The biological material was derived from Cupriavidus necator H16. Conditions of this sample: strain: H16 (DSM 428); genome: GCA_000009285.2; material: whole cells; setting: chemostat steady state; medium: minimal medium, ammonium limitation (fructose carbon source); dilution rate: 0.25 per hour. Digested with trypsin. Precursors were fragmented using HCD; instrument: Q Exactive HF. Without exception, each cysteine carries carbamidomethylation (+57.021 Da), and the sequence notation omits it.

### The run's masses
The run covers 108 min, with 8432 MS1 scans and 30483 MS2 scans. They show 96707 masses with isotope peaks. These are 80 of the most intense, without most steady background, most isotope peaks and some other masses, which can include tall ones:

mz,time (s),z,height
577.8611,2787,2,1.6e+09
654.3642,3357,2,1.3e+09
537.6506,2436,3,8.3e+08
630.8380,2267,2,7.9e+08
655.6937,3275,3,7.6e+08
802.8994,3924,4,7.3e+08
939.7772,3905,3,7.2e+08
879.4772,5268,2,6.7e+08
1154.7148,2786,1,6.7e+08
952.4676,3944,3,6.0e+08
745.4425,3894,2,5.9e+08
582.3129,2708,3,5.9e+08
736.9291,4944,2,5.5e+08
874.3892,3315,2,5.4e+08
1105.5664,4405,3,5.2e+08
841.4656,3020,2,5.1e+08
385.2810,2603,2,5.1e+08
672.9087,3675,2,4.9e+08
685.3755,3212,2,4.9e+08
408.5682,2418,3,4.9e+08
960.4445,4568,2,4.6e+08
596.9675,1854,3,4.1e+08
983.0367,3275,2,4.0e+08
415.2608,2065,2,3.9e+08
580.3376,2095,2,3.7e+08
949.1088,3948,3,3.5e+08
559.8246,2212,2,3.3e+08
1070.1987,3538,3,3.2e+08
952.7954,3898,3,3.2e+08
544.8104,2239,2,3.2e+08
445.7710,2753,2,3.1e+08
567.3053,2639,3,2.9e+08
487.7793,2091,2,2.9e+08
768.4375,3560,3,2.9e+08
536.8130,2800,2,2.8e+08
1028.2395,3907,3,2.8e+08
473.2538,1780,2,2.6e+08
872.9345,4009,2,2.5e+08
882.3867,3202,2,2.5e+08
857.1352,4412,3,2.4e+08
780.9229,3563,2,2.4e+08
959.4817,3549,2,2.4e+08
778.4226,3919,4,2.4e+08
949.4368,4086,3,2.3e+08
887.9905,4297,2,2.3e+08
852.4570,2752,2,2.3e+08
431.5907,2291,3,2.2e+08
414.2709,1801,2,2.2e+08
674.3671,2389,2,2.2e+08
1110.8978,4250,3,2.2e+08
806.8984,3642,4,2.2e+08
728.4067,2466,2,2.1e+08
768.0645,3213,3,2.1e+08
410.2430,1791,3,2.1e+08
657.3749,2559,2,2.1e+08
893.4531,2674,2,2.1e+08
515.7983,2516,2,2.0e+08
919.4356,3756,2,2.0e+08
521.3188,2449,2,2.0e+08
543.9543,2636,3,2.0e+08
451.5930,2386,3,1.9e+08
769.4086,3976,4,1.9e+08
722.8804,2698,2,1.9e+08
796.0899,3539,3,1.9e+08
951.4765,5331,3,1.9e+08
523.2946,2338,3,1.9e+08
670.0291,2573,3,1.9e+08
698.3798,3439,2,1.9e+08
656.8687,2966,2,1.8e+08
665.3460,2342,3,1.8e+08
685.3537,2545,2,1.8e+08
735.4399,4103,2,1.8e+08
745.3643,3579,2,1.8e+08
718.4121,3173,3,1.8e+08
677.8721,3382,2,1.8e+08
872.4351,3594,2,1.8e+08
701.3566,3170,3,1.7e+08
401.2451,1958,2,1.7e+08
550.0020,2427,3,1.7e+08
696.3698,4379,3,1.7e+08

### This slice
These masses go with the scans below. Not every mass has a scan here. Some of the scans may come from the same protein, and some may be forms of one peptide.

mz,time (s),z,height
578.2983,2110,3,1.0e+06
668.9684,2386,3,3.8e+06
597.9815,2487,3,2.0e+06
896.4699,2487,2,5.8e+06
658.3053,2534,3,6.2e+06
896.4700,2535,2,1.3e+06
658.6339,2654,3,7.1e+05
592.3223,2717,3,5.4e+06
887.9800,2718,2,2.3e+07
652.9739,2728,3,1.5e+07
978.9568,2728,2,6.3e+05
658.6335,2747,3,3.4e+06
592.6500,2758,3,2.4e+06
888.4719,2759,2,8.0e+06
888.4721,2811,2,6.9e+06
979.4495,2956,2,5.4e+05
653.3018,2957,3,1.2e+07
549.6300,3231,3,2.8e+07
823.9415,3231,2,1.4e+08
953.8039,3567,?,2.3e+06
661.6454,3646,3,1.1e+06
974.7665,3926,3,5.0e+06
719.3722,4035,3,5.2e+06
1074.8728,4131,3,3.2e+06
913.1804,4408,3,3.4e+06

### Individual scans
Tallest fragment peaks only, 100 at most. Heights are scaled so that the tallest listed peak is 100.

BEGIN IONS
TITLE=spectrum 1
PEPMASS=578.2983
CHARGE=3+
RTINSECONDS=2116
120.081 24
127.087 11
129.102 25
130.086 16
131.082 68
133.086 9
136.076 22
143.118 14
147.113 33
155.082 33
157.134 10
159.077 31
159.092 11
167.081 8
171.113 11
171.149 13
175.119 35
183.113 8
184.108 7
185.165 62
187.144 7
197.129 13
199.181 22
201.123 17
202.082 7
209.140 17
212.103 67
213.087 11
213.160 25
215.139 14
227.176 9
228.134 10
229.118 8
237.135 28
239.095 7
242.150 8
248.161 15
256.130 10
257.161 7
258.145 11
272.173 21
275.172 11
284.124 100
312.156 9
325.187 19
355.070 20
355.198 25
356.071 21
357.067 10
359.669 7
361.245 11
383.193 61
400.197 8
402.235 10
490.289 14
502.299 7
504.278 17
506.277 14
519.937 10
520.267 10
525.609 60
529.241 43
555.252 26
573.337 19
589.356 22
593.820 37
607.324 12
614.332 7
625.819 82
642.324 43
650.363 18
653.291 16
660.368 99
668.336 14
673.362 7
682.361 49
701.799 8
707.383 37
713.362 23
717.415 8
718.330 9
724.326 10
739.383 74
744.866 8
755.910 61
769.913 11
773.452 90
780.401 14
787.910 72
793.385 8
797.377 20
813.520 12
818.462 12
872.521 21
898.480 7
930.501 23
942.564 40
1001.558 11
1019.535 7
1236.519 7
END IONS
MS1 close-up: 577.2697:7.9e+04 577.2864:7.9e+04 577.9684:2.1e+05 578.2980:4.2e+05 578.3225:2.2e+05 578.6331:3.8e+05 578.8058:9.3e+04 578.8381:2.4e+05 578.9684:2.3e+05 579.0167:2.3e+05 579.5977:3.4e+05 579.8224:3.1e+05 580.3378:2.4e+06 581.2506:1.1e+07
What each peak is: F immonium at 120.081 | a2 at 131.082 | b2 at 159.077 | y1 at 175.119 | a3 at 228.134 | b3 at 256.130 | int(PNL) at 325.187 | int(REN) at 400.197 | y4 at 506.277 | y13^3+ at 525.609 | y10-64^2+ at 593.820 | y5 at 607.324 | y10^2+ at 625.819 | y11-64^2+ at 650.363 | y11-18^2+ at 673.362 | y11^2+ at 682.361 | y12-64^2+ at 707.383 | y12^2+ at 739.383 | y13-64^2+ at 755.910 | y13^2+ at 787.910
Assignment: SAPNLPRENFTAM[Oxidation]LR
Probability correct: 95%
From: Malate dehydrogenase (mdh, Q0K8F5)

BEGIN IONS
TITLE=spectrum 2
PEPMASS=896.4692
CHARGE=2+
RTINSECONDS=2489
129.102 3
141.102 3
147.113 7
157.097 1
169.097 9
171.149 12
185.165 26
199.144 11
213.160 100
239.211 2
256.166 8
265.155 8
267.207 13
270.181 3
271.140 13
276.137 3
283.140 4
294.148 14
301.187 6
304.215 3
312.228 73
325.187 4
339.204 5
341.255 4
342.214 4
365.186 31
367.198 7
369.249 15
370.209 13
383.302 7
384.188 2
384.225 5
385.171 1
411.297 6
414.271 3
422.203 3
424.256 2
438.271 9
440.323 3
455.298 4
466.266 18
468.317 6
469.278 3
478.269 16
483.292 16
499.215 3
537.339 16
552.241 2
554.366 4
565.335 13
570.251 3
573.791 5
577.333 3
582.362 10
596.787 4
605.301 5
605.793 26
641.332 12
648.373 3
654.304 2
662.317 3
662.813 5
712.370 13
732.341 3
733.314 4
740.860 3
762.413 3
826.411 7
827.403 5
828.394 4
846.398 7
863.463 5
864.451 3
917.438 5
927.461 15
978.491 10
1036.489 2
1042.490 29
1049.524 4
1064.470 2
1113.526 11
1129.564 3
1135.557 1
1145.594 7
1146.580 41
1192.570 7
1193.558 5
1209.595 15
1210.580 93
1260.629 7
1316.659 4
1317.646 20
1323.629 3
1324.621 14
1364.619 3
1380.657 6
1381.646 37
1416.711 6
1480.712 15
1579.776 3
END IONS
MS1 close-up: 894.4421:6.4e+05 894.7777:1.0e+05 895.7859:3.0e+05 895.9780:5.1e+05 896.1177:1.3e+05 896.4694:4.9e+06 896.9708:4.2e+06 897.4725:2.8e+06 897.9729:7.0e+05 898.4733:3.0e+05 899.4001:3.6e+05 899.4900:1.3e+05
What each peak is: y1-18 at 129.102 | int(PA-28) at 141.102 | y1 at 147.113 | int(VG) at 157.097 | int(PA) at 169.097 | int(VV-28) at 171.149 | a2 at 185.165 | int(VV) at 199.144 | b2 at 213.160 | int(VVG) at 256.166 | int(VGN) at 271.140 | y2-18 at 276.137 | int(NPA) at 283.140 | y2 at 294.148 | y3-64 at 301.187 | b3 at 312.228 | y3 at 365.186 | int(LVVG) at 369.249 | int(VVGN) at 370.209 | a4 at 383.302 | int(PAN[Deamidated]T) at 385.171 | b4 at 411.297 | y4-64 at 414.271 | a5 at 440.323 | b5 at 468.317 | y4 at 478.269 | int(PAN[Deamidated]TN) at 499.215 | a6 at 554.366 | b6-17 at 565.335 | int(PAN[Deamidated]TNA) at 570.251 | y11-64^2+ at 573.791 | y5-64 at 577.333 | b6 at 582.362 | y11-18^2+ at 596.787 | y11^2+ at 605.793 | y5 at 641.332 | y6-64 at 648.373 | y12-17^2+ at 654.304 | y12^2+ at 662.813 | y6 at 712.370 | y14-17^2+ at 732.341 | y14^2+ at 740.860 | y7-64 at 762.413 | y7 at 826.411 | y8-64 at 863.463 | y8 at 927.461 | y9-64 at 978.491 | y9 at 1042.490 | y10-64 at 1049.524 | y10 at 1113.526 | y11-64 at 1146.580 | y11-18 at 1192.570 | y11-17 at 1193.558 | y11 at 1210.580 | y12-64 at 1260.629 | y13-64 at 1317.646 | y12 at 1324.621 | y13-17 at 1364.619 | y13 at 1381.646 | y14-64 at 1416.711 | y14 at 1480.712 | y15 at 1579.776
Assignment: VLVVGNPAN[Deamidated]TNAYIAM[Oxidation]K
Probability correct: 98%
From: Malate dehydrogenase (mdh, Q0K8F5)

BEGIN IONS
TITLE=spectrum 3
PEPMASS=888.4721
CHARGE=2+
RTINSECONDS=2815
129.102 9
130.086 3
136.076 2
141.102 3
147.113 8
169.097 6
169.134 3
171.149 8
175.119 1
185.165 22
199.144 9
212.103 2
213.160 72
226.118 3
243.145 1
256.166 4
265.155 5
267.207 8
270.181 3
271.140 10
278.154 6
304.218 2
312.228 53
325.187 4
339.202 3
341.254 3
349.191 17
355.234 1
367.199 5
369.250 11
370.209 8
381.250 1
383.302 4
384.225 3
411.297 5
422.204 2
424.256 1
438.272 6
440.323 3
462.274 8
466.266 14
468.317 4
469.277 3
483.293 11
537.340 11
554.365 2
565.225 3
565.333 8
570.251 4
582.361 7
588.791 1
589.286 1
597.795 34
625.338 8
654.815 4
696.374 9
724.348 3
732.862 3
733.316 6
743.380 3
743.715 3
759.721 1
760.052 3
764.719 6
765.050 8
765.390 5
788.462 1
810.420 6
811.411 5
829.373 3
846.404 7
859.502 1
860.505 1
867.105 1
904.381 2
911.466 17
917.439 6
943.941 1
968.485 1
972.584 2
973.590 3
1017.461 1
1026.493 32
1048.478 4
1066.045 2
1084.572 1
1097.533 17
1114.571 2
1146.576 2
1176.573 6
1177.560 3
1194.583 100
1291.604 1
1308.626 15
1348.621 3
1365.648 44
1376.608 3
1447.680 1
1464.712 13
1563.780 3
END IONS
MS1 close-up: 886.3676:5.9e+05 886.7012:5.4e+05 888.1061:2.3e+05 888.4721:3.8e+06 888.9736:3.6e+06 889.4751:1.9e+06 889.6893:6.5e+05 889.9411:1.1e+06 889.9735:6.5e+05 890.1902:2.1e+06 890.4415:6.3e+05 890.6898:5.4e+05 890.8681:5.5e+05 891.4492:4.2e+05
Against scan 2, the neutral mass is about 15.99 Da lighter. Recurring here: scan 2's b2, b3, b4, b5, b6 and y1. Moved by the same mass: scan 2's y2 to 278.154, y3 to 349.191, y4 to 462.274, y5 to 625.338, y6 to 696.374.
What each peak is: y1-18 at 129.102 | y1-17 at 130.086 | Y immonium at 136.076 | int(PA-28) at 141.102 | y1 at 147.113 | int(PA) at 169.097 | int(VV-28) at 171.149 | a2 at 185.165 | int(VV) at 199.144 | int(NP) at 212.103 | b2 at 213.160 | int(VVG) at 256.166 | int(VGN) at 271.140 | y2 at 278.154 | b3 at 312.228 | y3 at 349.191 | int(LVVG) at 369.250 | int(VVGN) at 370.209 | a4 at 383.302 | b4 at 411.297 | a5 at 440.323 | y4 at 462.274 | b5 at 468.317 | a6 at 554.365 | b6-17 at 565.333 | int(PAN[Deamidated]TNA) at 570.251 | b6 at 582.361 | y11-18^2+ at 588.791 | y11-17^2+ at 589.286 | y11^2+ at 597.795 | y5 at 625.338 | y12^2+ at 654.815 | y6 at 696.374 | y14-17^2+ at 724.348 | y14^2+ at 732.862 | y7 at 810.420 | y8 at 911.466 | y9 at 1026.493 | y10 at 1097.533 | y11-18 at 1176.573 | y11-17 at 1177.560 | y11 at 1194.583 | y12-17 at 1291.604 | y12 at 1308.626 | y13-17 at 1348.621 | y13 at 1365.648 | y14-17 at 1447.680 | y14 at 1464.712 | y15 at 1563.780
Assignment: VLVVGNPAN[Deamidated]TNAYIAMK
Probability correct: 98%
From: Malate dehydrogenase (mdh, Q0K8F5)

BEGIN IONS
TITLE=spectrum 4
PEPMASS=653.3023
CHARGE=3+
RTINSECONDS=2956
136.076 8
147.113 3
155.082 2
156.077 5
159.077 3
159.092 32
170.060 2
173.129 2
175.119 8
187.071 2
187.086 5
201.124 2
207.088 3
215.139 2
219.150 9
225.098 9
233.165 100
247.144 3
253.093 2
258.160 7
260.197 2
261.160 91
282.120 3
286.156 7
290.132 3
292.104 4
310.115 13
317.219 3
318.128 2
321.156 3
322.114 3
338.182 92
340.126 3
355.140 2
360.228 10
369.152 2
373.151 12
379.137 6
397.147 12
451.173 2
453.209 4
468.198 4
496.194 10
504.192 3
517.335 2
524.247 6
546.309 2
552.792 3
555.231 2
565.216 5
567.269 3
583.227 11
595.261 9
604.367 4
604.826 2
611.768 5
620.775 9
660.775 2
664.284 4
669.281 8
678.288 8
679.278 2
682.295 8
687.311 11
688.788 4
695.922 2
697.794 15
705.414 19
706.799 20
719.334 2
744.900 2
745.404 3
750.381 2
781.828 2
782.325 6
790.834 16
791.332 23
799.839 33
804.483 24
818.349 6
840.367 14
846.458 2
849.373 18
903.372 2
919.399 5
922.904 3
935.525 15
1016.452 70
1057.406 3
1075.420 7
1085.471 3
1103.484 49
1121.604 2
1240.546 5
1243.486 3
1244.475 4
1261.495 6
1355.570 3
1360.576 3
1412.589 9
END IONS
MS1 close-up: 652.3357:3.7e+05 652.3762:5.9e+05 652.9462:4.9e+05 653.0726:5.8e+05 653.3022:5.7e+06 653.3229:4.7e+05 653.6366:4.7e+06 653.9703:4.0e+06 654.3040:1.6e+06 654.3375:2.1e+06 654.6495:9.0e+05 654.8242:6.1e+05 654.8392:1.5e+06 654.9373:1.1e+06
What each peak is: Y immonium at 136.076 | int(AD-28) at 159.077 | W immonium at 159.092 | y1 at 175.119 | int(AD) at 187.071 | int(HS-18) at 207.088 | int(FV-28) at 219.150 | int(HS) at 225.098 | a2 at 233.165 | int(FV) at 247.144 | int(N[Deamidated]H) at 253.093 | int(VW-28) at 258.160 | b2 at 261.160 | int(VW) at 286.156 | int(GN[Deamidated]H) at 310.115 | y2-17 at 321.156 | int(N[Deamidated]HS-18) at 322.114 | y2 at 338.182 | int(N[Deamidated]HS) at 340.126 | b3 at 360.228 | int(GN[Deamidated]HS) at 397.147 | y3 at 453.209 | int(WGN[Deamidated]H) at 496.194 | y4 at 524.247 | b4 at 546.309 | y10-18^2+ at 611.768 | y10^2+ at 620.775 | y11-18^2+ at 669.281 | y11^2+ at 678.288 | int(PTMYAD) at 679.278 | y5 at 687.311 | y12-18^2+ at 697.794 | y12^2+ at 706.799 | y13-18^2+ at 790.834 | y13-17^2+ at 791.332 | y13^2+ at 799.839 | y6 at 818.349 | y14-18^2+ at 840.367 | y14^2+ at 849.373 | y7 at 919.399 | y15^2+ at 922.904 | y8 at 1016.452 | y9-18 at 1085.471 | y9 at 1103.484 | y10 at 1240.546 | y11 at 1355.570 | y12 at 1412.589
Assignment: LFVWGN[Deamidated]HSPTMYADYR
Probability correct: 99%
From: Malate dehydrogenase (mdh, Q0K8F5)

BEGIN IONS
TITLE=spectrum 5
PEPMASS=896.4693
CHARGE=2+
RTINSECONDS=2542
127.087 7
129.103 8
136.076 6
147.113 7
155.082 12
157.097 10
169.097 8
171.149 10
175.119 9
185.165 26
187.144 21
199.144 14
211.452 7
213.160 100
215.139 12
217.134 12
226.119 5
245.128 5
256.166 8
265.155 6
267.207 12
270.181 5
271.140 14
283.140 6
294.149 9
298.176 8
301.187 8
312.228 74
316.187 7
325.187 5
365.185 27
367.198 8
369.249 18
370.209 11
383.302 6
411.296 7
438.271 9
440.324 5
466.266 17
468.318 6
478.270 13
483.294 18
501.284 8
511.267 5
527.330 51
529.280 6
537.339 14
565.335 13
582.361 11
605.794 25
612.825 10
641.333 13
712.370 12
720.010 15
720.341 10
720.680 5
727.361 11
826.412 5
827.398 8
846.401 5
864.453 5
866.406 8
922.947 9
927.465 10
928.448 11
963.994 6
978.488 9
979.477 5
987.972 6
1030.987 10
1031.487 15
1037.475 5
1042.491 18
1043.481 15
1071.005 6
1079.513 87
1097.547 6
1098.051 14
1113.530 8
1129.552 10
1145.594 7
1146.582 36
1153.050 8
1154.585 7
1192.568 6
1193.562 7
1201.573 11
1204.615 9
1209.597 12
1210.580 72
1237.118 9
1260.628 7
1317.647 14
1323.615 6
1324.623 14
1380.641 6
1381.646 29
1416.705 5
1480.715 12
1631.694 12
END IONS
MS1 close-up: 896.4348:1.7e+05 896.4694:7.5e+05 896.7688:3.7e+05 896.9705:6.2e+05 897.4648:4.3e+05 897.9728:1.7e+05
Same precursor as scan 2. A modification may sit on another residue here, which would move the fragments between the two sites. The peaks in common include scan 2's y6, y9, y10, y11, y11^2+, y12, y13 and y14.
What each peak is: y1-18 at 129.103 | Y immonium at 136.076 | y1 at 147.113 | a2 at 185.165 | b2 at 213.160 | int(VVG) at 256.166 | int(VGN) at 271.140 | int(NPA) at 283.140 | y2 at 294.149 | y3-64 at 301.187 | b3 at 312.228 | y3 at 365.185 | int(LVVG) at 369.249 | int(VVGN) at 370.209 | a4 at 383.302 | b4 at 411.296 | a5 at 440.324 | b5 at 468.318 | y4 at 478.270 | b6-17 at 565.335 | b6 at 582.361 | y11^2+ at 605.794 | y5 at 641.333 | y6 at 712.370 | y7 at 827.398 | y8 at 928.448 | y9-64 at 978.488 | y9 at 1042.491 | y10 at 1113.530 | y11-64 at 1146.582 | y11-18 at 1192.568 | y11-17 at 1193.562 | y11 at 1210.580 | y12-64 at 1260.628 | y13-64 at 1317.647 | y12 at 1324.623 | y13 at 1381.646 | y14-64 at 1416.705 | y14 at 1480.715
Assignment: VLVVGNPANTN[Deamidated]AYIAM[Oxidation]K
Probability correct: 60%
Other contenders: VLVVGNPAN[Deamidated]TNAYIAM[Oxidation]K, 40%
Localization is not certain.
From: Malate dehydrogenase (mdh, Q0K8F5)

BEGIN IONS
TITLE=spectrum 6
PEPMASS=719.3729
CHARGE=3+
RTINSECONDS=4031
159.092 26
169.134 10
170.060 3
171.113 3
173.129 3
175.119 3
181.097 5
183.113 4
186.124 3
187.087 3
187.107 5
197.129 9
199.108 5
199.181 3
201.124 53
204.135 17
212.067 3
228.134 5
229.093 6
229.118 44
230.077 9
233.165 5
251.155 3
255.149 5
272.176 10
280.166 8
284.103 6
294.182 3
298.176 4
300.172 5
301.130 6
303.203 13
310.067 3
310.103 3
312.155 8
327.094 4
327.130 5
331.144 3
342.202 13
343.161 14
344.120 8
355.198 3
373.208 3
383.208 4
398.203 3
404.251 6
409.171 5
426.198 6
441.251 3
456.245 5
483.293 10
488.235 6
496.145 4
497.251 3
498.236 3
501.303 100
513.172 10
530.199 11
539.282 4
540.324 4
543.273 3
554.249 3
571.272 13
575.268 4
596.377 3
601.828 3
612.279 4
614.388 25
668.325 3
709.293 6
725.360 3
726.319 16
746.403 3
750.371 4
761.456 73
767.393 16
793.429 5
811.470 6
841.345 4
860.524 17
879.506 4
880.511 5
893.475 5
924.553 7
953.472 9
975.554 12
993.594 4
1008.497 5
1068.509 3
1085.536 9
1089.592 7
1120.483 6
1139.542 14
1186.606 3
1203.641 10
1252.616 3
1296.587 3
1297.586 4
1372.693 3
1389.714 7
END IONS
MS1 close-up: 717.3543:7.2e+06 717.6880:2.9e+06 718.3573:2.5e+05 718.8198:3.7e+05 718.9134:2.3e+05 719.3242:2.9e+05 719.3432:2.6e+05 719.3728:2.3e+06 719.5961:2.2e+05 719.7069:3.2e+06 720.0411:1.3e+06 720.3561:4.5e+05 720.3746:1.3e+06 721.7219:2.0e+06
What each peak is: W immonium at 159.092 | int(PV-28) at 169.134 | int(PT-28) at 171.113 | int(PT-18) at 181.097 | y2-18 at 186.124 | y2-17 at 187.107 | int(PV) at 197.129 | int(PT) at 199.108 | a2 at 201.124 | y2 at 204.135 | int(IN) at 228.134 | int(NN) at 229.093 | b2 at 229.118 | int(ND) at 230.077 | y5^2+ at 251.155 | int(PTV-18) at 280.166 | int(PTV) at 298.176 | int(WN) at 301.130 | y3 at 303.203 | int(DPV) at 312.155 | int(NDP) at 327.130 | b3 at 342.202 | int(IND) at 343.161 | int(NND) at 344.120 | int(PTVG) at 355.198 | int(PVW) at 383.208 | y4 at 404.251 | int(NDPV) at 426.198 | b4 at 456.245 | y5-18 at 483.293 | int(PVWN) at 497.251 | int(DPVW) at 498.236 | y5 at 501.303 | int(WNND) at 530.199 | b5-17 at 554.249 | b5 at 571.272 | y6-18 at 596.377 | y6 at 614.388 | b6 at 668.325 | int(PVWNND) at 726.319 | b7-17 at 750.371 | y7 at 761.456 | b7 at 767.393 | y14^2+ at 793.429 | y8 at 860.524 | b8 at 953.472 | y9 at 975.554 | y10 at 1089.592 | y11-17 at 1186.606 | y11 at 1203.641 | b11 at 1296.587 | b11 13C at 1297.586 | y12-17 at 1372.693 | y12 at 1389.714
Assignment: DLINDPVWNNDVFLPTVGK
Probability correct: 99%
From: Malate dehydrogenase (mdh, Q0K8F5)

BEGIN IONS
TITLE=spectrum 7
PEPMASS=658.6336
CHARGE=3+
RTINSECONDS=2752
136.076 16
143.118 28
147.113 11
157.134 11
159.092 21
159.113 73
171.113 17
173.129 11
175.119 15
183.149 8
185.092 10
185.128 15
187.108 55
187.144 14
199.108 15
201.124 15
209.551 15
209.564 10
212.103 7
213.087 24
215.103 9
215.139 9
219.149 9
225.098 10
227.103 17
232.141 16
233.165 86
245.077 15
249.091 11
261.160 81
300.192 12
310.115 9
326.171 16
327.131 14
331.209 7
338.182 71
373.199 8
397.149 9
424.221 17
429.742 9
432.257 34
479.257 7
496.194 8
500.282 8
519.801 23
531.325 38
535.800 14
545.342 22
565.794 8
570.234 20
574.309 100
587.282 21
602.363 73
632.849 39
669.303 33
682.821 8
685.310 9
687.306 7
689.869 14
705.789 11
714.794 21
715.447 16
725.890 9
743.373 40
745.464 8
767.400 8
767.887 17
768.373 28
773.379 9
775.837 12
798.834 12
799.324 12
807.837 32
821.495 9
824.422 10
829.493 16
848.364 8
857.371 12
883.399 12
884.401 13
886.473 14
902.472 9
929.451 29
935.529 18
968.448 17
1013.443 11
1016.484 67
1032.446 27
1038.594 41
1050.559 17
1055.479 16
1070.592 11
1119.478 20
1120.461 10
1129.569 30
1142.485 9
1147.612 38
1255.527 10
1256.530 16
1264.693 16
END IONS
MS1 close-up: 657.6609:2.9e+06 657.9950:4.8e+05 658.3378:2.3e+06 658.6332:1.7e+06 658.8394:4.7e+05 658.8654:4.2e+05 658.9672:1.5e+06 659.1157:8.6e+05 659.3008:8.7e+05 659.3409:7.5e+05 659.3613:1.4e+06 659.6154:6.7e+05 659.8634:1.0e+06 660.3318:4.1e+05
Against scan 4, the neutral mass is about 15.99 Da heavier. Recurring here: scan 4's b2, y1, y2 and y5. Moved by the same mass, divided by the ion's charge: that scan's y8 to 1032.446, y9 to 1119.478, y10 to 1256.530, y12^2+ to 714.794, y13^2+ to 807.837.
What each peak is: Y immonium at 136.076 | W immonium at 159.092 | y1 at 175.119 | a2 at 233.165 | b2 at 261.160 | int(GN[Deamidated]H) at 310.115 | y2 at 338.182 | int(GN[Deamidated]HS) at 397.149 | int(WGN[Deamidated]H) at 496.194 | y5-18 at 669.303 | y5 at 687.306 | y12-18^2+ at 705.789 | y12^2+ at 714.794 | y13-64^2+ at 775.837 | y13-18^2+ at 798.834 | y13-17^2+ at 799.324 | y13^2+ at 807.837 | y14-18^2+ at 848.364 | y14^2+ at 857.371 | y8-64 at 968.448 | y8 at 1032.446 | y9-64 at 1055.479 | y9 at 1119.478 | y10 at 1256.530
Assignment: LFVWGN[Deamidated]HSPTM[Oxidation]YADYR
Probability correct: 95%
From: Malate dehydrogenase (mdh, Q0K8F5)

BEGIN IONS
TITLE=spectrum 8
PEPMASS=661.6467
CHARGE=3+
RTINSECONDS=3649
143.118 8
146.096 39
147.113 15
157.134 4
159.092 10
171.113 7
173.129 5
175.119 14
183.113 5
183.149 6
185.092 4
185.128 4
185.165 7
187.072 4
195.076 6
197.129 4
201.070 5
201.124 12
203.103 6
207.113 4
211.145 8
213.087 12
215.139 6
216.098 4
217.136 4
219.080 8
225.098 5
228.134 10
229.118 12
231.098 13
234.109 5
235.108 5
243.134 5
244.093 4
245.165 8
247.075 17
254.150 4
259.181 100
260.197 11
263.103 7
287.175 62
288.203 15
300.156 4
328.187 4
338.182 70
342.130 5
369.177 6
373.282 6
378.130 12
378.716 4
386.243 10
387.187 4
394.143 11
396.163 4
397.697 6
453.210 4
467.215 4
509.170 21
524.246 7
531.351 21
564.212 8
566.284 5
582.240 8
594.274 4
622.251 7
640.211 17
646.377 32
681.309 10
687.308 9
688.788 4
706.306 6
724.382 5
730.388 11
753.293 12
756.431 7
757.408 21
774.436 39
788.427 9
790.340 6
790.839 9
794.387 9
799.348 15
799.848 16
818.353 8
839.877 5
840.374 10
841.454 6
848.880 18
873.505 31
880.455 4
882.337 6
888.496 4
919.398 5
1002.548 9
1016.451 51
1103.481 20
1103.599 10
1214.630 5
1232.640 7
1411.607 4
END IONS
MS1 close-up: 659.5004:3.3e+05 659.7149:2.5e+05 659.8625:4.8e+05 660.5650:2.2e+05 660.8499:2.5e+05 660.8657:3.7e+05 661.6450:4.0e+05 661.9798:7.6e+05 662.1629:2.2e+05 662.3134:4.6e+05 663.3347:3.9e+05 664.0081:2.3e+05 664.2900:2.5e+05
Against scan 4, this peptide measures about 25.03 Da heavier. Recurring here: that scan's y2, y3, y4, y5, y6, y7, y8 and y9.
What each peak is: W immonium at 159.092 | y1 at 175.119 | a2 at 259.181 | b2 at 287.175 | y2 at 338.182 | b3 at 386.243 | int(GNHS) at 396.163 | y3 at 453.210 | y4 at 524.246 | y5 at 687.308 | y12^2+ at 706.306 | y13-18^2+ at 790.340 | y13-17^2+ at 790.839 | y13^2+ at 799.348 | y13^2+ 13C at 799.848 | y6 at 818.353 | y14-18^2+ at 839.877 | y14-17^2+ at 840.374 | y14^2+ at 848.880 | y7 at 919.398 | y8 at 1016.451 | y9 at 1103.481 | y12 at 1411.607
Assignment: [Delta:H(2)C(2)]-LFVWGNHSPTMYADYR
Probability correct: 85%
From: Malate dehydrogenase (mdh, Q0K8F5)

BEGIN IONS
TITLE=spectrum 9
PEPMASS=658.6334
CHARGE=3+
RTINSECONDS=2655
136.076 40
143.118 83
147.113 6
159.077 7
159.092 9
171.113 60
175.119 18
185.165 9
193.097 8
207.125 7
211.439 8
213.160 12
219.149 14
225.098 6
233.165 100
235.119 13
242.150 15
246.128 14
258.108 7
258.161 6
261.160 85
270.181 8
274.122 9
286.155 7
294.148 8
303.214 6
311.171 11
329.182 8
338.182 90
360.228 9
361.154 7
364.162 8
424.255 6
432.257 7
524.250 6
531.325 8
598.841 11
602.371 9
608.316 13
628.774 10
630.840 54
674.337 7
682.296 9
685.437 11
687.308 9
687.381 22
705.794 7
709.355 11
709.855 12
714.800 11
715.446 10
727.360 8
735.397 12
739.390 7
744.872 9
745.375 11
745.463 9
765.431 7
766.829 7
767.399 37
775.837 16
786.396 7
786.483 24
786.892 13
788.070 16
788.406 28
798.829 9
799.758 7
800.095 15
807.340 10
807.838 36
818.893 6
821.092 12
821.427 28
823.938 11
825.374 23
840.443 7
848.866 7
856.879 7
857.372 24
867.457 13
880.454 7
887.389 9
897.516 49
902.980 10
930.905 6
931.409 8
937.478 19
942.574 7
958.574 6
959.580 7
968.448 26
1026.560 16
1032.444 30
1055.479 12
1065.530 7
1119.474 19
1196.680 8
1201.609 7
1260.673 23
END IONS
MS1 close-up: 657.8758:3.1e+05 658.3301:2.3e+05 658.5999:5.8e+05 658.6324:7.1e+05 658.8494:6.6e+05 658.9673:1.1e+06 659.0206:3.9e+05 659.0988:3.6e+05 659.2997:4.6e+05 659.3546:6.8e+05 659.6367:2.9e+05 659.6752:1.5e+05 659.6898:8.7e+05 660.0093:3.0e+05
Same precursor as scan 7, but 2 min earlier. Recurring here: that scan's y1, y2, y5, y8, y9, y12^2+, y13^2+ and y14^2+.
What each peak is: Y immonium at 136.076 | W immonium at 159.092 | y1 at 175.119 | a2 at 233.165 | b2 at 261.160 | y2 at 338.182 | b3 at 360.228 | y4 at 524.250 | y10^2+ at 628.774 | y5 at 687.308 | y12-18^2+ at 705.794 | y12^2+ at 714.800 | y13-64^2+ at 775.837 | y13-18^2+ at 798.829 | y13^2+ at 807.838 | y14-64^2+ at 825.374 | y14-17^2+ at 848.866 | y14^2+ at 857.372 | y15^2+ at 930.905 | y15^2+ 13C at 931.409 | y8-64 at 968.448 | y8 at 1032.444 | y9-64 at 1055.479 | y9 at 1119.474
Assignment: LFVWGN[Deamidated]HSPTM[Oxidation]YADYR
Probability correct: 95%
From: Malate dehydrogenase (mdh, Q0K8F5)

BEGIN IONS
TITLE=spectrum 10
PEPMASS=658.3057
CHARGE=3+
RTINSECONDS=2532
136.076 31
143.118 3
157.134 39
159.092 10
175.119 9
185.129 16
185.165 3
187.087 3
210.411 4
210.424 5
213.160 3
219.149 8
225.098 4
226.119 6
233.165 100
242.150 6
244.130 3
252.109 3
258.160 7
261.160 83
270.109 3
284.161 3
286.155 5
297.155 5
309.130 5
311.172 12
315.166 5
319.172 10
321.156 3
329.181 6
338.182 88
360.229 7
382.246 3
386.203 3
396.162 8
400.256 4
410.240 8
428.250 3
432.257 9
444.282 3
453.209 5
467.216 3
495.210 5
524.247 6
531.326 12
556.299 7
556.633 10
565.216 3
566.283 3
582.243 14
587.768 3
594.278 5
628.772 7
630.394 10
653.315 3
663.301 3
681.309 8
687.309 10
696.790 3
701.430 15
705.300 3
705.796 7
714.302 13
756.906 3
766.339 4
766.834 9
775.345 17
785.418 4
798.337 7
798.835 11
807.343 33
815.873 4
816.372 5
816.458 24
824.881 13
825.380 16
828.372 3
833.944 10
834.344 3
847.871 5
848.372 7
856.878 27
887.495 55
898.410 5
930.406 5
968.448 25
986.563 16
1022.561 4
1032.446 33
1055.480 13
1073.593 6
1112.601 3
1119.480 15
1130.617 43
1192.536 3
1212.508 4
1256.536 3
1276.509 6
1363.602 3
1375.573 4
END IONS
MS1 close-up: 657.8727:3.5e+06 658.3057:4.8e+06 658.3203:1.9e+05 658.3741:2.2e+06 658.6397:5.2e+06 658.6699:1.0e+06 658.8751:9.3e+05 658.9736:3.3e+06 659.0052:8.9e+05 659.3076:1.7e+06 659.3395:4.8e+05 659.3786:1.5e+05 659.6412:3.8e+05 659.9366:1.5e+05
Compared with scan 9, the neutral mass is about 0.98 Da lighter. Recurring here: scan 9's b3, y1, y2, y4, y5, y8, y9 and y10^2+. Shifted by that mass, divided by the ion's charge: that scan's y12^2+ to 714.302, y13^2+ to 807.343, y14^2+ to 856.878, y15^2+ to 930.406.
What each peak is: Y immonium at 136.076 | W immonium at 159.092 | y1 at 175.119 | int(HS) at 225.098 | a2 at 233.165 | int(NH) at 252.109 | int(VW-28) at 258.160 | b2 at 261.160 | int(VW) at 286.155 | int(GNH) at 309.130 | y2-17 at 321.156 | y2 at 338.182 | b3 at 360.229 | int(GNHS) at 396.162 | y3 at 453.209 | int(WGNH) at 495.210 | y4 at 524.247 | y10^2+ at 628.772 | y5 at 687.309 | y12-18^2+ at 705.300 | y12-17^2+ at 705.796 | y12^2+ at 714.302 | y13-64^2+ at 775.345 | y13-18^2+ at 798.337 | y13-17^2+ at 798.835 | y13^2+ at 807.343 | y14-64^2+ at 824.881 | y14-64^2+ 13C at 825.380 | y6 at 834.344 | y14-18^2+ at 847.871 | y14-17^2+ at 848.372 | y14^2+ at 856.878 | y15-64^2+ at 898.410 | y15^2+ at 930.406 | y8-64 at 968.448 | y8 at 1032.446 | y9-64 at 1055.480 | y9 at 1119.480 | y10-64 at 1192.536 | y10 at 1256.536 | y12-64 at 1363.602
Assignment: LFVWGNHSPTM[Oxidation]YADYR
Probability correct: 99%
From: Malate dehydrogenase (mdh, Q0K8F5)
Apparently also in the isolation window: AIGSVADAVVIGSR/2 at m/z 657.87, with b2 at 185.129 | b3 at 242.150 | y3 at 319.172 | b4 at 329.181 | b5 at 428.250 | y4 at 432.257 | y5 at 531.326 | y6 at 630.394 | y7 at 701.430 | y8 at 816.458 | y9 at 887.495 | y10 at 986.563 | y11 at 1073.593 | y12 at 1130.617

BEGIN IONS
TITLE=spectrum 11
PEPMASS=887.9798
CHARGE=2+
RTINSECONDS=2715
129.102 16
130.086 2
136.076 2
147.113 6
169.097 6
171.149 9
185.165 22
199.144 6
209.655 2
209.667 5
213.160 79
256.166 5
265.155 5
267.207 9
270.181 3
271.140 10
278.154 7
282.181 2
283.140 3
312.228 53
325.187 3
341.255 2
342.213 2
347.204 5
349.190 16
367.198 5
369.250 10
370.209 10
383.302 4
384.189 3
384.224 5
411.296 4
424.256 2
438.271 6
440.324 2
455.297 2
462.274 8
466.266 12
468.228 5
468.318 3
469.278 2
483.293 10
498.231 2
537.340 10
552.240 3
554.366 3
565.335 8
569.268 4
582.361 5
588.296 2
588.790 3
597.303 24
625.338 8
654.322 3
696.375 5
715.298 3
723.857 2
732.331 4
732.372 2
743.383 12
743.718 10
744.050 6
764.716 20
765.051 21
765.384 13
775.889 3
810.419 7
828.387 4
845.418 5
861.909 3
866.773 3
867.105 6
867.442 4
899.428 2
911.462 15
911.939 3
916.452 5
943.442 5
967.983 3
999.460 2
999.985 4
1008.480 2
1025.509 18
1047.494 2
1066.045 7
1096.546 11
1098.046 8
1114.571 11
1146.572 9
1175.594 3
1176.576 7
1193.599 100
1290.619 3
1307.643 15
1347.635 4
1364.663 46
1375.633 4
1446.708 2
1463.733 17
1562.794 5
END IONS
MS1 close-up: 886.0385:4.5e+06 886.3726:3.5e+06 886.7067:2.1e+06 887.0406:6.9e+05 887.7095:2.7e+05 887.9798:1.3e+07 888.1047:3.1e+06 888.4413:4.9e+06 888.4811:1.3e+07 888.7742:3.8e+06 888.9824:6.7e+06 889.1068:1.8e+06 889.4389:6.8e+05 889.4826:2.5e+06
Relative to scan 3, the neutral mass is about 0.98 Da lighter. Recurring here: that scan's y1, y2, y3, y4, y5, y6, y7 and y8. Moved by the same mass, divided by the ion's charge: scan 3's y9 to 1025.509, y10 to 1096.546, y11 to 1193.599, y11^2+ to 597.303, y12 to 1307.643.
What each peak is: y1-18 at 129.102 | y1-17 at 130.086 | Y immonium at 136.076 | y1 at 147.113 | int(PA) at 169.097 | int(VV-28) at 171.149 | a2 at 185.165 | int(VV) at 199.144 | b2 at 213.160 | int(VVG) at 256.166 | int(VGN) at 271.140 | y2 at 278.154 | int(NPA) at 283.140 | b3 at 312.228 | y3 at 349.190 | int(LVVG) at 369.250 | int(VVGN) at 370.209 | a4 at 383.302 | int(PANT) at 384.189 | b4 at 411.296 | a5 at 440.324 | y4 at 462.274 | b5 at 468.318 | int(PANTN) at 498.231 | a6 at 554.366 | b6-17 at 565.335 | int(PANTNA) at 569.268 | b6 at 582.361 | y11-18^2+ at 588.296 | y11-17^2+ at 588.790 | y11^2+ at 597.303 | y5 at 625.338 | y12^2+ at 654.322 | y6 at 696.375 | y14-17^2+ at 723.857 | y14^2+ at 732.372 | y7 at 810.419 | y8 at 911.462 | y9-17 at 1008.480 | y9 at 1025.509 | y10 at 1096.546 | y11-18 at 1175.594 | y11-17 at 1176.576 | y11 at 1193.599 | y12-17 at 1290.619 | y12 at 1307.643 | y13-17 at 1347.635 | y13 at 1364.663 | y14-17 at 1446.708 | y14 at 1463.733 | y15 at 1562.794
Assignment: VLVVGNPANTNAYIAMK
Probability correct: 99%
From: Malate dehydrogenase (mdh, Q0K8F5)

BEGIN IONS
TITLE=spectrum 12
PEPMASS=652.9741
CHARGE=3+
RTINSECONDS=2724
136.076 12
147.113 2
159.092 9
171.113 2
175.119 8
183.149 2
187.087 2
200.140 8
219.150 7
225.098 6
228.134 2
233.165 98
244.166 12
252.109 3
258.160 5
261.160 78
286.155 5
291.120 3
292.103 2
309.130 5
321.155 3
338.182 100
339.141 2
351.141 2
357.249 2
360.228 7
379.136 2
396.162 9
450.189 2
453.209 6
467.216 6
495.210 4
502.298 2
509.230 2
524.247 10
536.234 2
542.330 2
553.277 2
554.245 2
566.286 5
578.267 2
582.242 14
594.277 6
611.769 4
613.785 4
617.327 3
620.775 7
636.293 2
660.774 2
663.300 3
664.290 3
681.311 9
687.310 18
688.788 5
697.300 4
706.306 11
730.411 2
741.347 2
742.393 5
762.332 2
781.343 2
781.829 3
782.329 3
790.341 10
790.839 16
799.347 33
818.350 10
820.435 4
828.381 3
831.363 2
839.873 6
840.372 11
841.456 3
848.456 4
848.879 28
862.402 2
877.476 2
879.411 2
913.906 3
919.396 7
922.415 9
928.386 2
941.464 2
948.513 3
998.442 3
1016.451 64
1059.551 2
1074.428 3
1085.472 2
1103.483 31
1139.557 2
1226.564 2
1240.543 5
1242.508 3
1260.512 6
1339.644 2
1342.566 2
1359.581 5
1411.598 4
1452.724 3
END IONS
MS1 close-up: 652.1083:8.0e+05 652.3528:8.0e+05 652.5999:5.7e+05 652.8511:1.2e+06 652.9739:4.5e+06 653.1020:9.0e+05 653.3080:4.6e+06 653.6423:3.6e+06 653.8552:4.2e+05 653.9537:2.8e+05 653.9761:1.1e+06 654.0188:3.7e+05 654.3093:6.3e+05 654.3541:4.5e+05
Relative to scan 4, this peptide measures about 0.98 Da lighter. Shared peaks include that scan's y4, y5, y6, y7, y8, y9, y10 and y10^2+. Shifted by that mass, divided by the ion's charge: scan 4's y12 to 1411.598, y12^2+ to 706.306, y13^2+ to 799.347, y14^2+ to 848.879, y15^2+ to 922.415.
What each peak is: Y immonium at 136.076 | W immonium at 159.092 | y1 at 175.119 | int(HS) at 225.098 | a2 at 233.165 | int(NH) at 252.109 | int(VW-28) at 258.160 | b2 at 261.160 | int(VW) at 286.155 | int(GNH) at 309.130 | y2-17 at 321.155 | y2 at 338.182 | int(NHS) at 339.141 | b3 at 360.228 | int(GNHS) at 396.162 | y3 at 453.209 | int(WGNH) at 495.210 | y4 at 524.247 | y10-18^2+ at 611.769 | y10^2+ at 620.775 | y5 at 687.310 | y12-18^2+ at 697.300 | y12^2+ at 706.306 | y13-18^2+ at 790.341 | y13-17^2+ at 790.839 | y13^2+ at 799.347 | y6 at 818.350 | y14-18^2+ at 839.873 | y14-17^2+ at 840.372 | y14^2+ at 848.879 | y15-17^2+ at 913.906 | y7 at 919.396 | y15^2+ at 922.415 | b8 at 941.464 | y8-18 at 998.442 | y8 at 1016.451 | y9-18 at 1085.472 | y9 at 1103.483 | b10 at 1139.557 | y10 at 1240.543 | y12 at 1411.598
Assignment: LFVWGNHSPTMYADYR
Probability correct: 99%
From: Malate dehydrogenase (mdh, Q0K8F5)
Apparently also in the isolation window: NIQAFIDIQNK/2 at m/z 652.35, with y1 at 147.113 | b2 at 228.134 | y4 at 502.298 | y5 at 617.327 | y6 at 730.411 | y7 at 877.476 | y8 at 948.513

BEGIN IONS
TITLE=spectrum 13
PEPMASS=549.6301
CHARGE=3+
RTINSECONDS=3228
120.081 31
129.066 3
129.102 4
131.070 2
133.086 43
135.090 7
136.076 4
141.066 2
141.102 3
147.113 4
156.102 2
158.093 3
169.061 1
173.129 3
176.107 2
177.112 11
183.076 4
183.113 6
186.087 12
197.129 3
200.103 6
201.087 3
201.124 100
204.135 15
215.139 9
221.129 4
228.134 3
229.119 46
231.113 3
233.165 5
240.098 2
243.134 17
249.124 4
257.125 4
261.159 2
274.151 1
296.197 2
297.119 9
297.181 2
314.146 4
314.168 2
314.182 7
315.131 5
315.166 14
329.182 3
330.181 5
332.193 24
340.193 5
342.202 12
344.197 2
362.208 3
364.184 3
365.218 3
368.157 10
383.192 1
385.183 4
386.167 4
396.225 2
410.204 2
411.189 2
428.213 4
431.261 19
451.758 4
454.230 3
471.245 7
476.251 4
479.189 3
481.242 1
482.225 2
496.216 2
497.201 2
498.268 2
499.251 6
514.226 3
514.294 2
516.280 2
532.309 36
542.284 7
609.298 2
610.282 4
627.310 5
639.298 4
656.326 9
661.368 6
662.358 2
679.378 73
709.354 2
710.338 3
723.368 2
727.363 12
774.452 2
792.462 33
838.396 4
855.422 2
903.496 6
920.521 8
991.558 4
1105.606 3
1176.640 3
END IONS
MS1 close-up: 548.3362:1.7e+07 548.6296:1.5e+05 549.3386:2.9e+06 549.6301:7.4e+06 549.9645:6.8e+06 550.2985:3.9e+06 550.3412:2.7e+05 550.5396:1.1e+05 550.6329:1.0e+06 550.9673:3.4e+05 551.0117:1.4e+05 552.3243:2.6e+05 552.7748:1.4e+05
What each peak is: F immonium at 120.081 | y1-18 at 129.102 | y1 at 147.113 | int(AN-28) at 158.093 | int(EA-18) at 183.076 | int(AN) at 186.087 | int(AQ) at 200.103 | int(EA) at 201.087 | a2 at 201.124 | y2 at 204.135 | int(LE-28) at 215.139 | int(FT-28) at 221.129 | int(VQ) at 228.134 | b2 at 229.119 | int(FT-18) at 231.113 | int(IF-28) at 233.165 | int(LE) at 243.134 | int(FT) at 249.124 | int(ANA) at 257.125 | int(IF) at 261.159 | int(EAN-18) at 297.119 | int(NAQ) at 314.146 | y3-18 at 314.182 | int(EAN) at 315.131 | y3-17 at 315.166 | int(TVQ) at 329.182 | y3 at 332.193 | y6^2+ at 340.193 | b3 at 342.202 | int(IFT-18) at 344.197 | int(IFT) at 362.208 | int(ANAQ) at 385.183 | int(EANA) at 386.167 | int(LEAN) at 428.213 | y4 at 431.261 | y8-18^2+ at 451.758 | b4 at 471.245 | int(FTVQ) at 476.251 | y5-18 at 514.294 | y5 at 532.309 | b5 at 542.284 | b6-17 at 639.298 | b6 at 656.326 | y6-18 at 661.368 | y6-17 at 662.358 | y6 at 679.378 | b7-18 at 709.354 | b7-17 at 710.338 | b7 at 727.363 | y7-18 at 774.452 | y7 at 792.462 | b8-17 at 838.396 | b8 at 855.422 | y8-17 at 903.496 | y8 at 920.521 | y9 at 991.558 | y10 at 1105.606 | y11 at 1176.640
Assignment: DLLEANAQIFTVQGK
Probability correct: 99%
From: Malate dehydrogenase (mdh, Q0K8F5)

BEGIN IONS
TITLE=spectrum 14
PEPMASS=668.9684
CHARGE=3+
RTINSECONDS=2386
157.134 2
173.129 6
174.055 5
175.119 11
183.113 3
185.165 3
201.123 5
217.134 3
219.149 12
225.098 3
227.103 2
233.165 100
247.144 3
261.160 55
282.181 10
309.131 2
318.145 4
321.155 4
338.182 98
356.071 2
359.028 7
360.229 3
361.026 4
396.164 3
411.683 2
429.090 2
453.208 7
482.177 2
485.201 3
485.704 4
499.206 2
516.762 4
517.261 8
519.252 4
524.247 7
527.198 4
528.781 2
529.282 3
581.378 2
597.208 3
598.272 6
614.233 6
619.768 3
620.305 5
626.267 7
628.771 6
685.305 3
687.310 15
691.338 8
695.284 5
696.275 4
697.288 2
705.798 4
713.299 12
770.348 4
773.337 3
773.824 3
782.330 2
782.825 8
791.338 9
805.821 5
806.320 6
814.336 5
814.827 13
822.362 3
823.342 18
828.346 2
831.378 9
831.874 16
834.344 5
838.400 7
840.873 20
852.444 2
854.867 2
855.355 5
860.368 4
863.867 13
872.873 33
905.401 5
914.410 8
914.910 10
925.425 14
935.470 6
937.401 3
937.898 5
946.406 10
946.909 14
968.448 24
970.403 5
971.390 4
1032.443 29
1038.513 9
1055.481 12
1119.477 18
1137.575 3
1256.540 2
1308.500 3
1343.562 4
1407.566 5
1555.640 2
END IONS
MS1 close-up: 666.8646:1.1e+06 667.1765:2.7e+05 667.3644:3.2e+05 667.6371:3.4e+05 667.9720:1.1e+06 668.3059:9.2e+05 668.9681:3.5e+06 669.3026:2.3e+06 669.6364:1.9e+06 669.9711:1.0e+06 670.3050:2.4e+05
Relative to scan 10, this peptide measures about 31.99 Da heavier. Shared peaks include scan 10's y3, y4, y5, y6, y8, y9, y10 and y10^2+. Moved by the same mass, divided by the ion's charge: scan 10's y13^2+ to 823.342, y14^2+ to 872.873, y15^2+ to 946.406.
What each peak is: y1 at 175.119 | int(FV-28) at 219.149 | int(HS) at 225.098 | a2 at 233.165 | int(FV) at 247.144 | b2 at 261.160 | int(GNH) at 309.131 | int(VW[Dioxidation]) at 318.145 | y2-17 at 321.155 | y2 at 338.182 | b3 at 360.229 | int(GNHS) at 396.164 | y3 at 453.208 | y4 at 524.247 | int(W[Dioxidation]GNH) at 527.198 | y10-18^2+ at 619.768 | y10^2+ at 628.771 | y5 at 687.310 | y12-17^2+ at 705.798 | y6-64 at 770.348 | y13-64^2+ at 791.338 | y13-18^2+ at 814.336 | y13-17^2+ at 814.827 | y13^2+ at 823.342 | y6 at 834.344 | y14-64^2+ at 840.873 | y14-18^2+ at 863.867 | y14^2+ at 872.873 | y15-64^2+ at 914.410 | y15-64^2+ 13C at 914.910 | y15-18^2+ at 937.401 | y15-17^2+ at 937.898 | y15^2+ at 946.406 | y15^2+ 13C at 946.909 | y8-64 at 968.448 | y8 at 1032.443 | y9-64 at 1055.481 | y9 at 1119.477 | y10 at 1256.540
Assignment: LFVW[Dioxidation]GNHSPTM[Oxidation]YADYR
Probability correct: 80%
From: Malate dehydrogenase (mdh, Q0K8F5), if the peptide is right

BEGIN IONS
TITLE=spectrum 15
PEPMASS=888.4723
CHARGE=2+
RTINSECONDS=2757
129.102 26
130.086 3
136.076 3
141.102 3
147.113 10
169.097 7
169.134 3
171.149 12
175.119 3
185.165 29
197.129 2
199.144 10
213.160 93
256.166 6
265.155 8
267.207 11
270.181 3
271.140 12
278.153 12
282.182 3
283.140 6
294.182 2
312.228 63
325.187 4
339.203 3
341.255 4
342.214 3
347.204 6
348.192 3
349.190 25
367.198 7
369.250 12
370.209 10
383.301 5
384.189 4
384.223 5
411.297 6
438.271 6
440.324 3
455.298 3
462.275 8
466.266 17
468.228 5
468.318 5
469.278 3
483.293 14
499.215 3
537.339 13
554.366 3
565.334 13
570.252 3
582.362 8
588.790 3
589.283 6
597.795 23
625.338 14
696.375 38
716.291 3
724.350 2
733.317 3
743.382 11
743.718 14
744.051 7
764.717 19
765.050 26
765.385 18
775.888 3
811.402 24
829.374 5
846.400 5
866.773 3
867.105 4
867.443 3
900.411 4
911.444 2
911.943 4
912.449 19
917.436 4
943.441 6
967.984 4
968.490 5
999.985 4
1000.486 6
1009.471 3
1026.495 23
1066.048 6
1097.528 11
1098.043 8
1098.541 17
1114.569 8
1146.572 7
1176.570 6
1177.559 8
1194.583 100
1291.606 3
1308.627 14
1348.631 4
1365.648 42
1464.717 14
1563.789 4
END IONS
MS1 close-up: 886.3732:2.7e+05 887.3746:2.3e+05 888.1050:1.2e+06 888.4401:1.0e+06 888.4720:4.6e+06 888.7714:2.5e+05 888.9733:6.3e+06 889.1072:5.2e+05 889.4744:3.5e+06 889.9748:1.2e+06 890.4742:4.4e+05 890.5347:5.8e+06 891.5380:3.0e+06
The same precursor as scan 3. A modification may sit on another residue here, which would move the fragments between the two sites. Shared peaks include that scan's y9, y10, y11, y11^2+, y12, y13, y14 and y15.
What each peak is: y1-18 at 129.102 | y1-17 at 130.086 | Y immonium at 136.076 | int(PA-28) at 141.102 | y1 at 147.113 | int(PA) at 169.097 | int(VV-28) at 171.149 | a2 at 185.165 | int(VV) at 199.144 | b2 at 213.160 | int(VVG) at 256.166 | int(VGN) at 271.140 | y2 at 278.153 | int(NPA) at 283.140 | b3 at 312.228 | int(AYI) at 348.192 | y3 at 349.190 | int(LVVG) at 369.250 | int(VVGN) at 370.209 | a4 at 383.301 | int(PANT) at 384.189 | b4 at 411.297 | a5 at 440.324 | y4 at 462.275 | b5 at 468.318 | int(PANTN[Deamidated]) at 499.215 | a6 at 554.366 | b6-17 at 565.334 | int(PANTN[Deamidated]A) at 570.252 | b6 at 582.362 | y11-18^2+ at 588.790 | y11-17^2+ at 589.283 | y11^2+ at 597.795 | y5 at 625.338 | y6 at 696.375 | y14-17^2+ at 724.350 | y7 at 811.402 | y8 at 912.449 | y9-17 at 1009.471 | y9 at 1026.495 | y10 at 1097.528 | y11-18 at 1176.570 | y11-17 at 1177.559 | y11 at 1194.583 | y12-17 at 1291.606 | y12 at 1308.627 | y13-17 at 1348.631 | y13 at 1365.648 | y14 at 1464.717 | y15 at 1563.789
Assignment: VLVVGNPANTN[Deamidated]AYIAMK
Probability correct: 99%
From: Malate dehydrogenase (mdh, Q0K8F5)

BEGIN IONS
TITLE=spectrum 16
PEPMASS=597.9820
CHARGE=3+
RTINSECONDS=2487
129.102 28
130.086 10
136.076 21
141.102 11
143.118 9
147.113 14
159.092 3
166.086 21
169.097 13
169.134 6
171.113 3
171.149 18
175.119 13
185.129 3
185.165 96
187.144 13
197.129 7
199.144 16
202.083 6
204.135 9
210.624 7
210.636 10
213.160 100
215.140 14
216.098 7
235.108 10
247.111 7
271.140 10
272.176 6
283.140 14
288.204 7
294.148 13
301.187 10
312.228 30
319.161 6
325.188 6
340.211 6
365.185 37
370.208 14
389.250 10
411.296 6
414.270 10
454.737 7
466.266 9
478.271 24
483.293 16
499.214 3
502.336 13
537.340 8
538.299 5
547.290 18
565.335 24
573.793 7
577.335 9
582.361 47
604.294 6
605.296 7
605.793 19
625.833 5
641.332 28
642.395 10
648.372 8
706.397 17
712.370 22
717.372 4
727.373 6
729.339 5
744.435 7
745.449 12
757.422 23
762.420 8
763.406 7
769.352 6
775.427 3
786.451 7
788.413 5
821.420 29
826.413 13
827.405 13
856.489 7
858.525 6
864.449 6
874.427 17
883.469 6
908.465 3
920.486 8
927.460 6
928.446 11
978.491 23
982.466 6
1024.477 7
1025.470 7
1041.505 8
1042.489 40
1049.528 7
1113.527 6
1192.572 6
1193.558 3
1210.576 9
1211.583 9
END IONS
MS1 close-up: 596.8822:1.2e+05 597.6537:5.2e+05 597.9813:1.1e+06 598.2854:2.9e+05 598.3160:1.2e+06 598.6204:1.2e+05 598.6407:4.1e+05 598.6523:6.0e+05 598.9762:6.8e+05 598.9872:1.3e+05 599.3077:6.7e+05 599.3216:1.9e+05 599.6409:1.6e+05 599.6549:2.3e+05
Same neutral mass as scan 2, in a different charge state and at about the same time. Shared peaks include scan 2's y5, y6, y7, y8, y9, y10, y11 and y11^2+.
What each peak is: y1-18 at 129.102 | y1-17 at 130.086 | Y immonium at 136.076 | int(PA-28) at 141.102 | y1 at 147.113 | int(PA) at 169.097 | int(VV-28) at 171.149 | int(IA) at 185.129 | a2 at 185.165 | int(VV) at 199.144 | b2 at 213.160 | int(TN) at 216.098 | int(AY) at 235.108 | int(VGN) at 271.140 | int(NPA) at 283.140 | y2 at 294.148 | y3-64 at 301.187 | b3 at 312.228 | y3 at 365.185 | int(VVGN) at 370.208 | b4 at 411.296 | y4-64 at 414.270 | y4 at 478.271 | int(PAN[Deamidated]TN) at 499.214 | b6-17 at 565.335 | y11-64^2+ at 573.793 | y5-64 at 577.335 | b6 at 582.361 | y11^2+ at 605.793 | y5 at 641.332 | y6-64 at 648.372 | y6 at 712.370 | y7 at 826.413 | y8 at 927.460 | y9-64 at 978.491 | y9-18 at 1024.477 | y9-17 at 1025.470 | y9 at 1042.489 | y10-64 at 1049.528 | y10 at 1113.527 | y11-18 at 1192.572 | y11-17 at 1193.558 | y11 at 1210.576 | y11 13C at 1211.583
Assignment: VLVVGNPAN[Deamidated]TNAYIAM[Oxidation]K
Probability correct: 70%
Other contenders: VLVVGNPANTN[Deamidated]AYIAM[Oxidation]K, 25%
Localization is not certain.
From: Malate dehydrogenase (mdh, Q0K8F5)

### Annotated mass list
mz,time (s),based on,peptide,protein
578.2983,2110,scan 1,SAPNLPRENFTAM[Oxidation]LR,mdh
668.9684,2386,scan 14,LFVW[Dioxidation]GNHSPTM[Oxidation]YADYR (uncertain),"mdh, if the peptide is right"
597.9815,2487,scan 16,VLVVGNPAN[Deamidated]TNAYIAM[Oxidation]K (site uncertain),mdh
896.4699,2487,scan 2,VLVVGNPAN[Deamidated]TNAYIAM[Oxidation]K,mdh
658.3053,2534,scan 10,LFVWGNHSPTM[Oxidation]YADYR,mdh
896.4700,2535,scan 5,VLVVGNPANTN[Deamidated]AYIAM[Oxidation]K (site uncertain),mdh
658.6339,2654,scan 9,LFVWGN[Deamidated]HSPTM[Oxidation]YADYR,mdh
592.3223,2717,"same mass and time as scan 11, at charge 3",VLVVGNPANTNAYIAMK,mdh
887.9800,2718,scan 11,VLVVGNPANTNAYIAMK,mdh
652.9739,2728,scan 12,LFVWGNHSPTMYADYR,mdh
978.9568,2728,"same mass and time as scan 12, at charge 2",LFVWGNHSPTMYADYR,mdh
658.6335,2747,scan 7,LFVWGN[Deamidated]HSPTM[Oxidation]YADYR,mdh
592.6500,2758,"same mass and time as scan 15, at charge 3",VLVVGNPANTN[Deamidated]AYIAMK,mdh
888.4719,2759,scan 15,VLVVGNPANTN[Deamidated]AYIAMK,mdh
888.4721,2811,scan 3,VLVVGNPAN[Deamidated]TNAYIAMK,mdh
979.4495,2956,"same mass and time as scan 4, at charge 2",LFVWGN[Deamidated]HSPTMYADYR,mdh
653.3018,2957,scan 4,LFVWGN[Deamidated]HSPTMYADYR,mdh
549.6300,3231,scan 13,DLLEANAQIFTVQGK,mdh
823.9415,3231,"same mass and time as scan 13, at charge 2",DLLEANAQIFTVQGK,mdh
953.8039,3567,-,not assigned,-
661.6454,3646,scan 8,[Delta:H(2)C(2)]-LFVWGNHSPTMYADYR,mdh
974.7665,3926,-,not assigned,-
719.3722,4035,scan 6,DLINDPVWNNDVFLPTVGK,mdh
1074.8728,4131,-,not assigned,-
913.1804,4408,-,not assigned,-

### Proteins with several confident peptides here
- Scans 1, 2, 3, 4, 5, 6, 7, 8, 9, 10, 11, 12, 13, 15 and 16: 5 peptides of Malate dehydrogenase (mdh, Q0K8F5). These scans cover residues 101-115, 127-158, 182-197 and 208-226 of its 327 residues. Scan 14 may belong here too.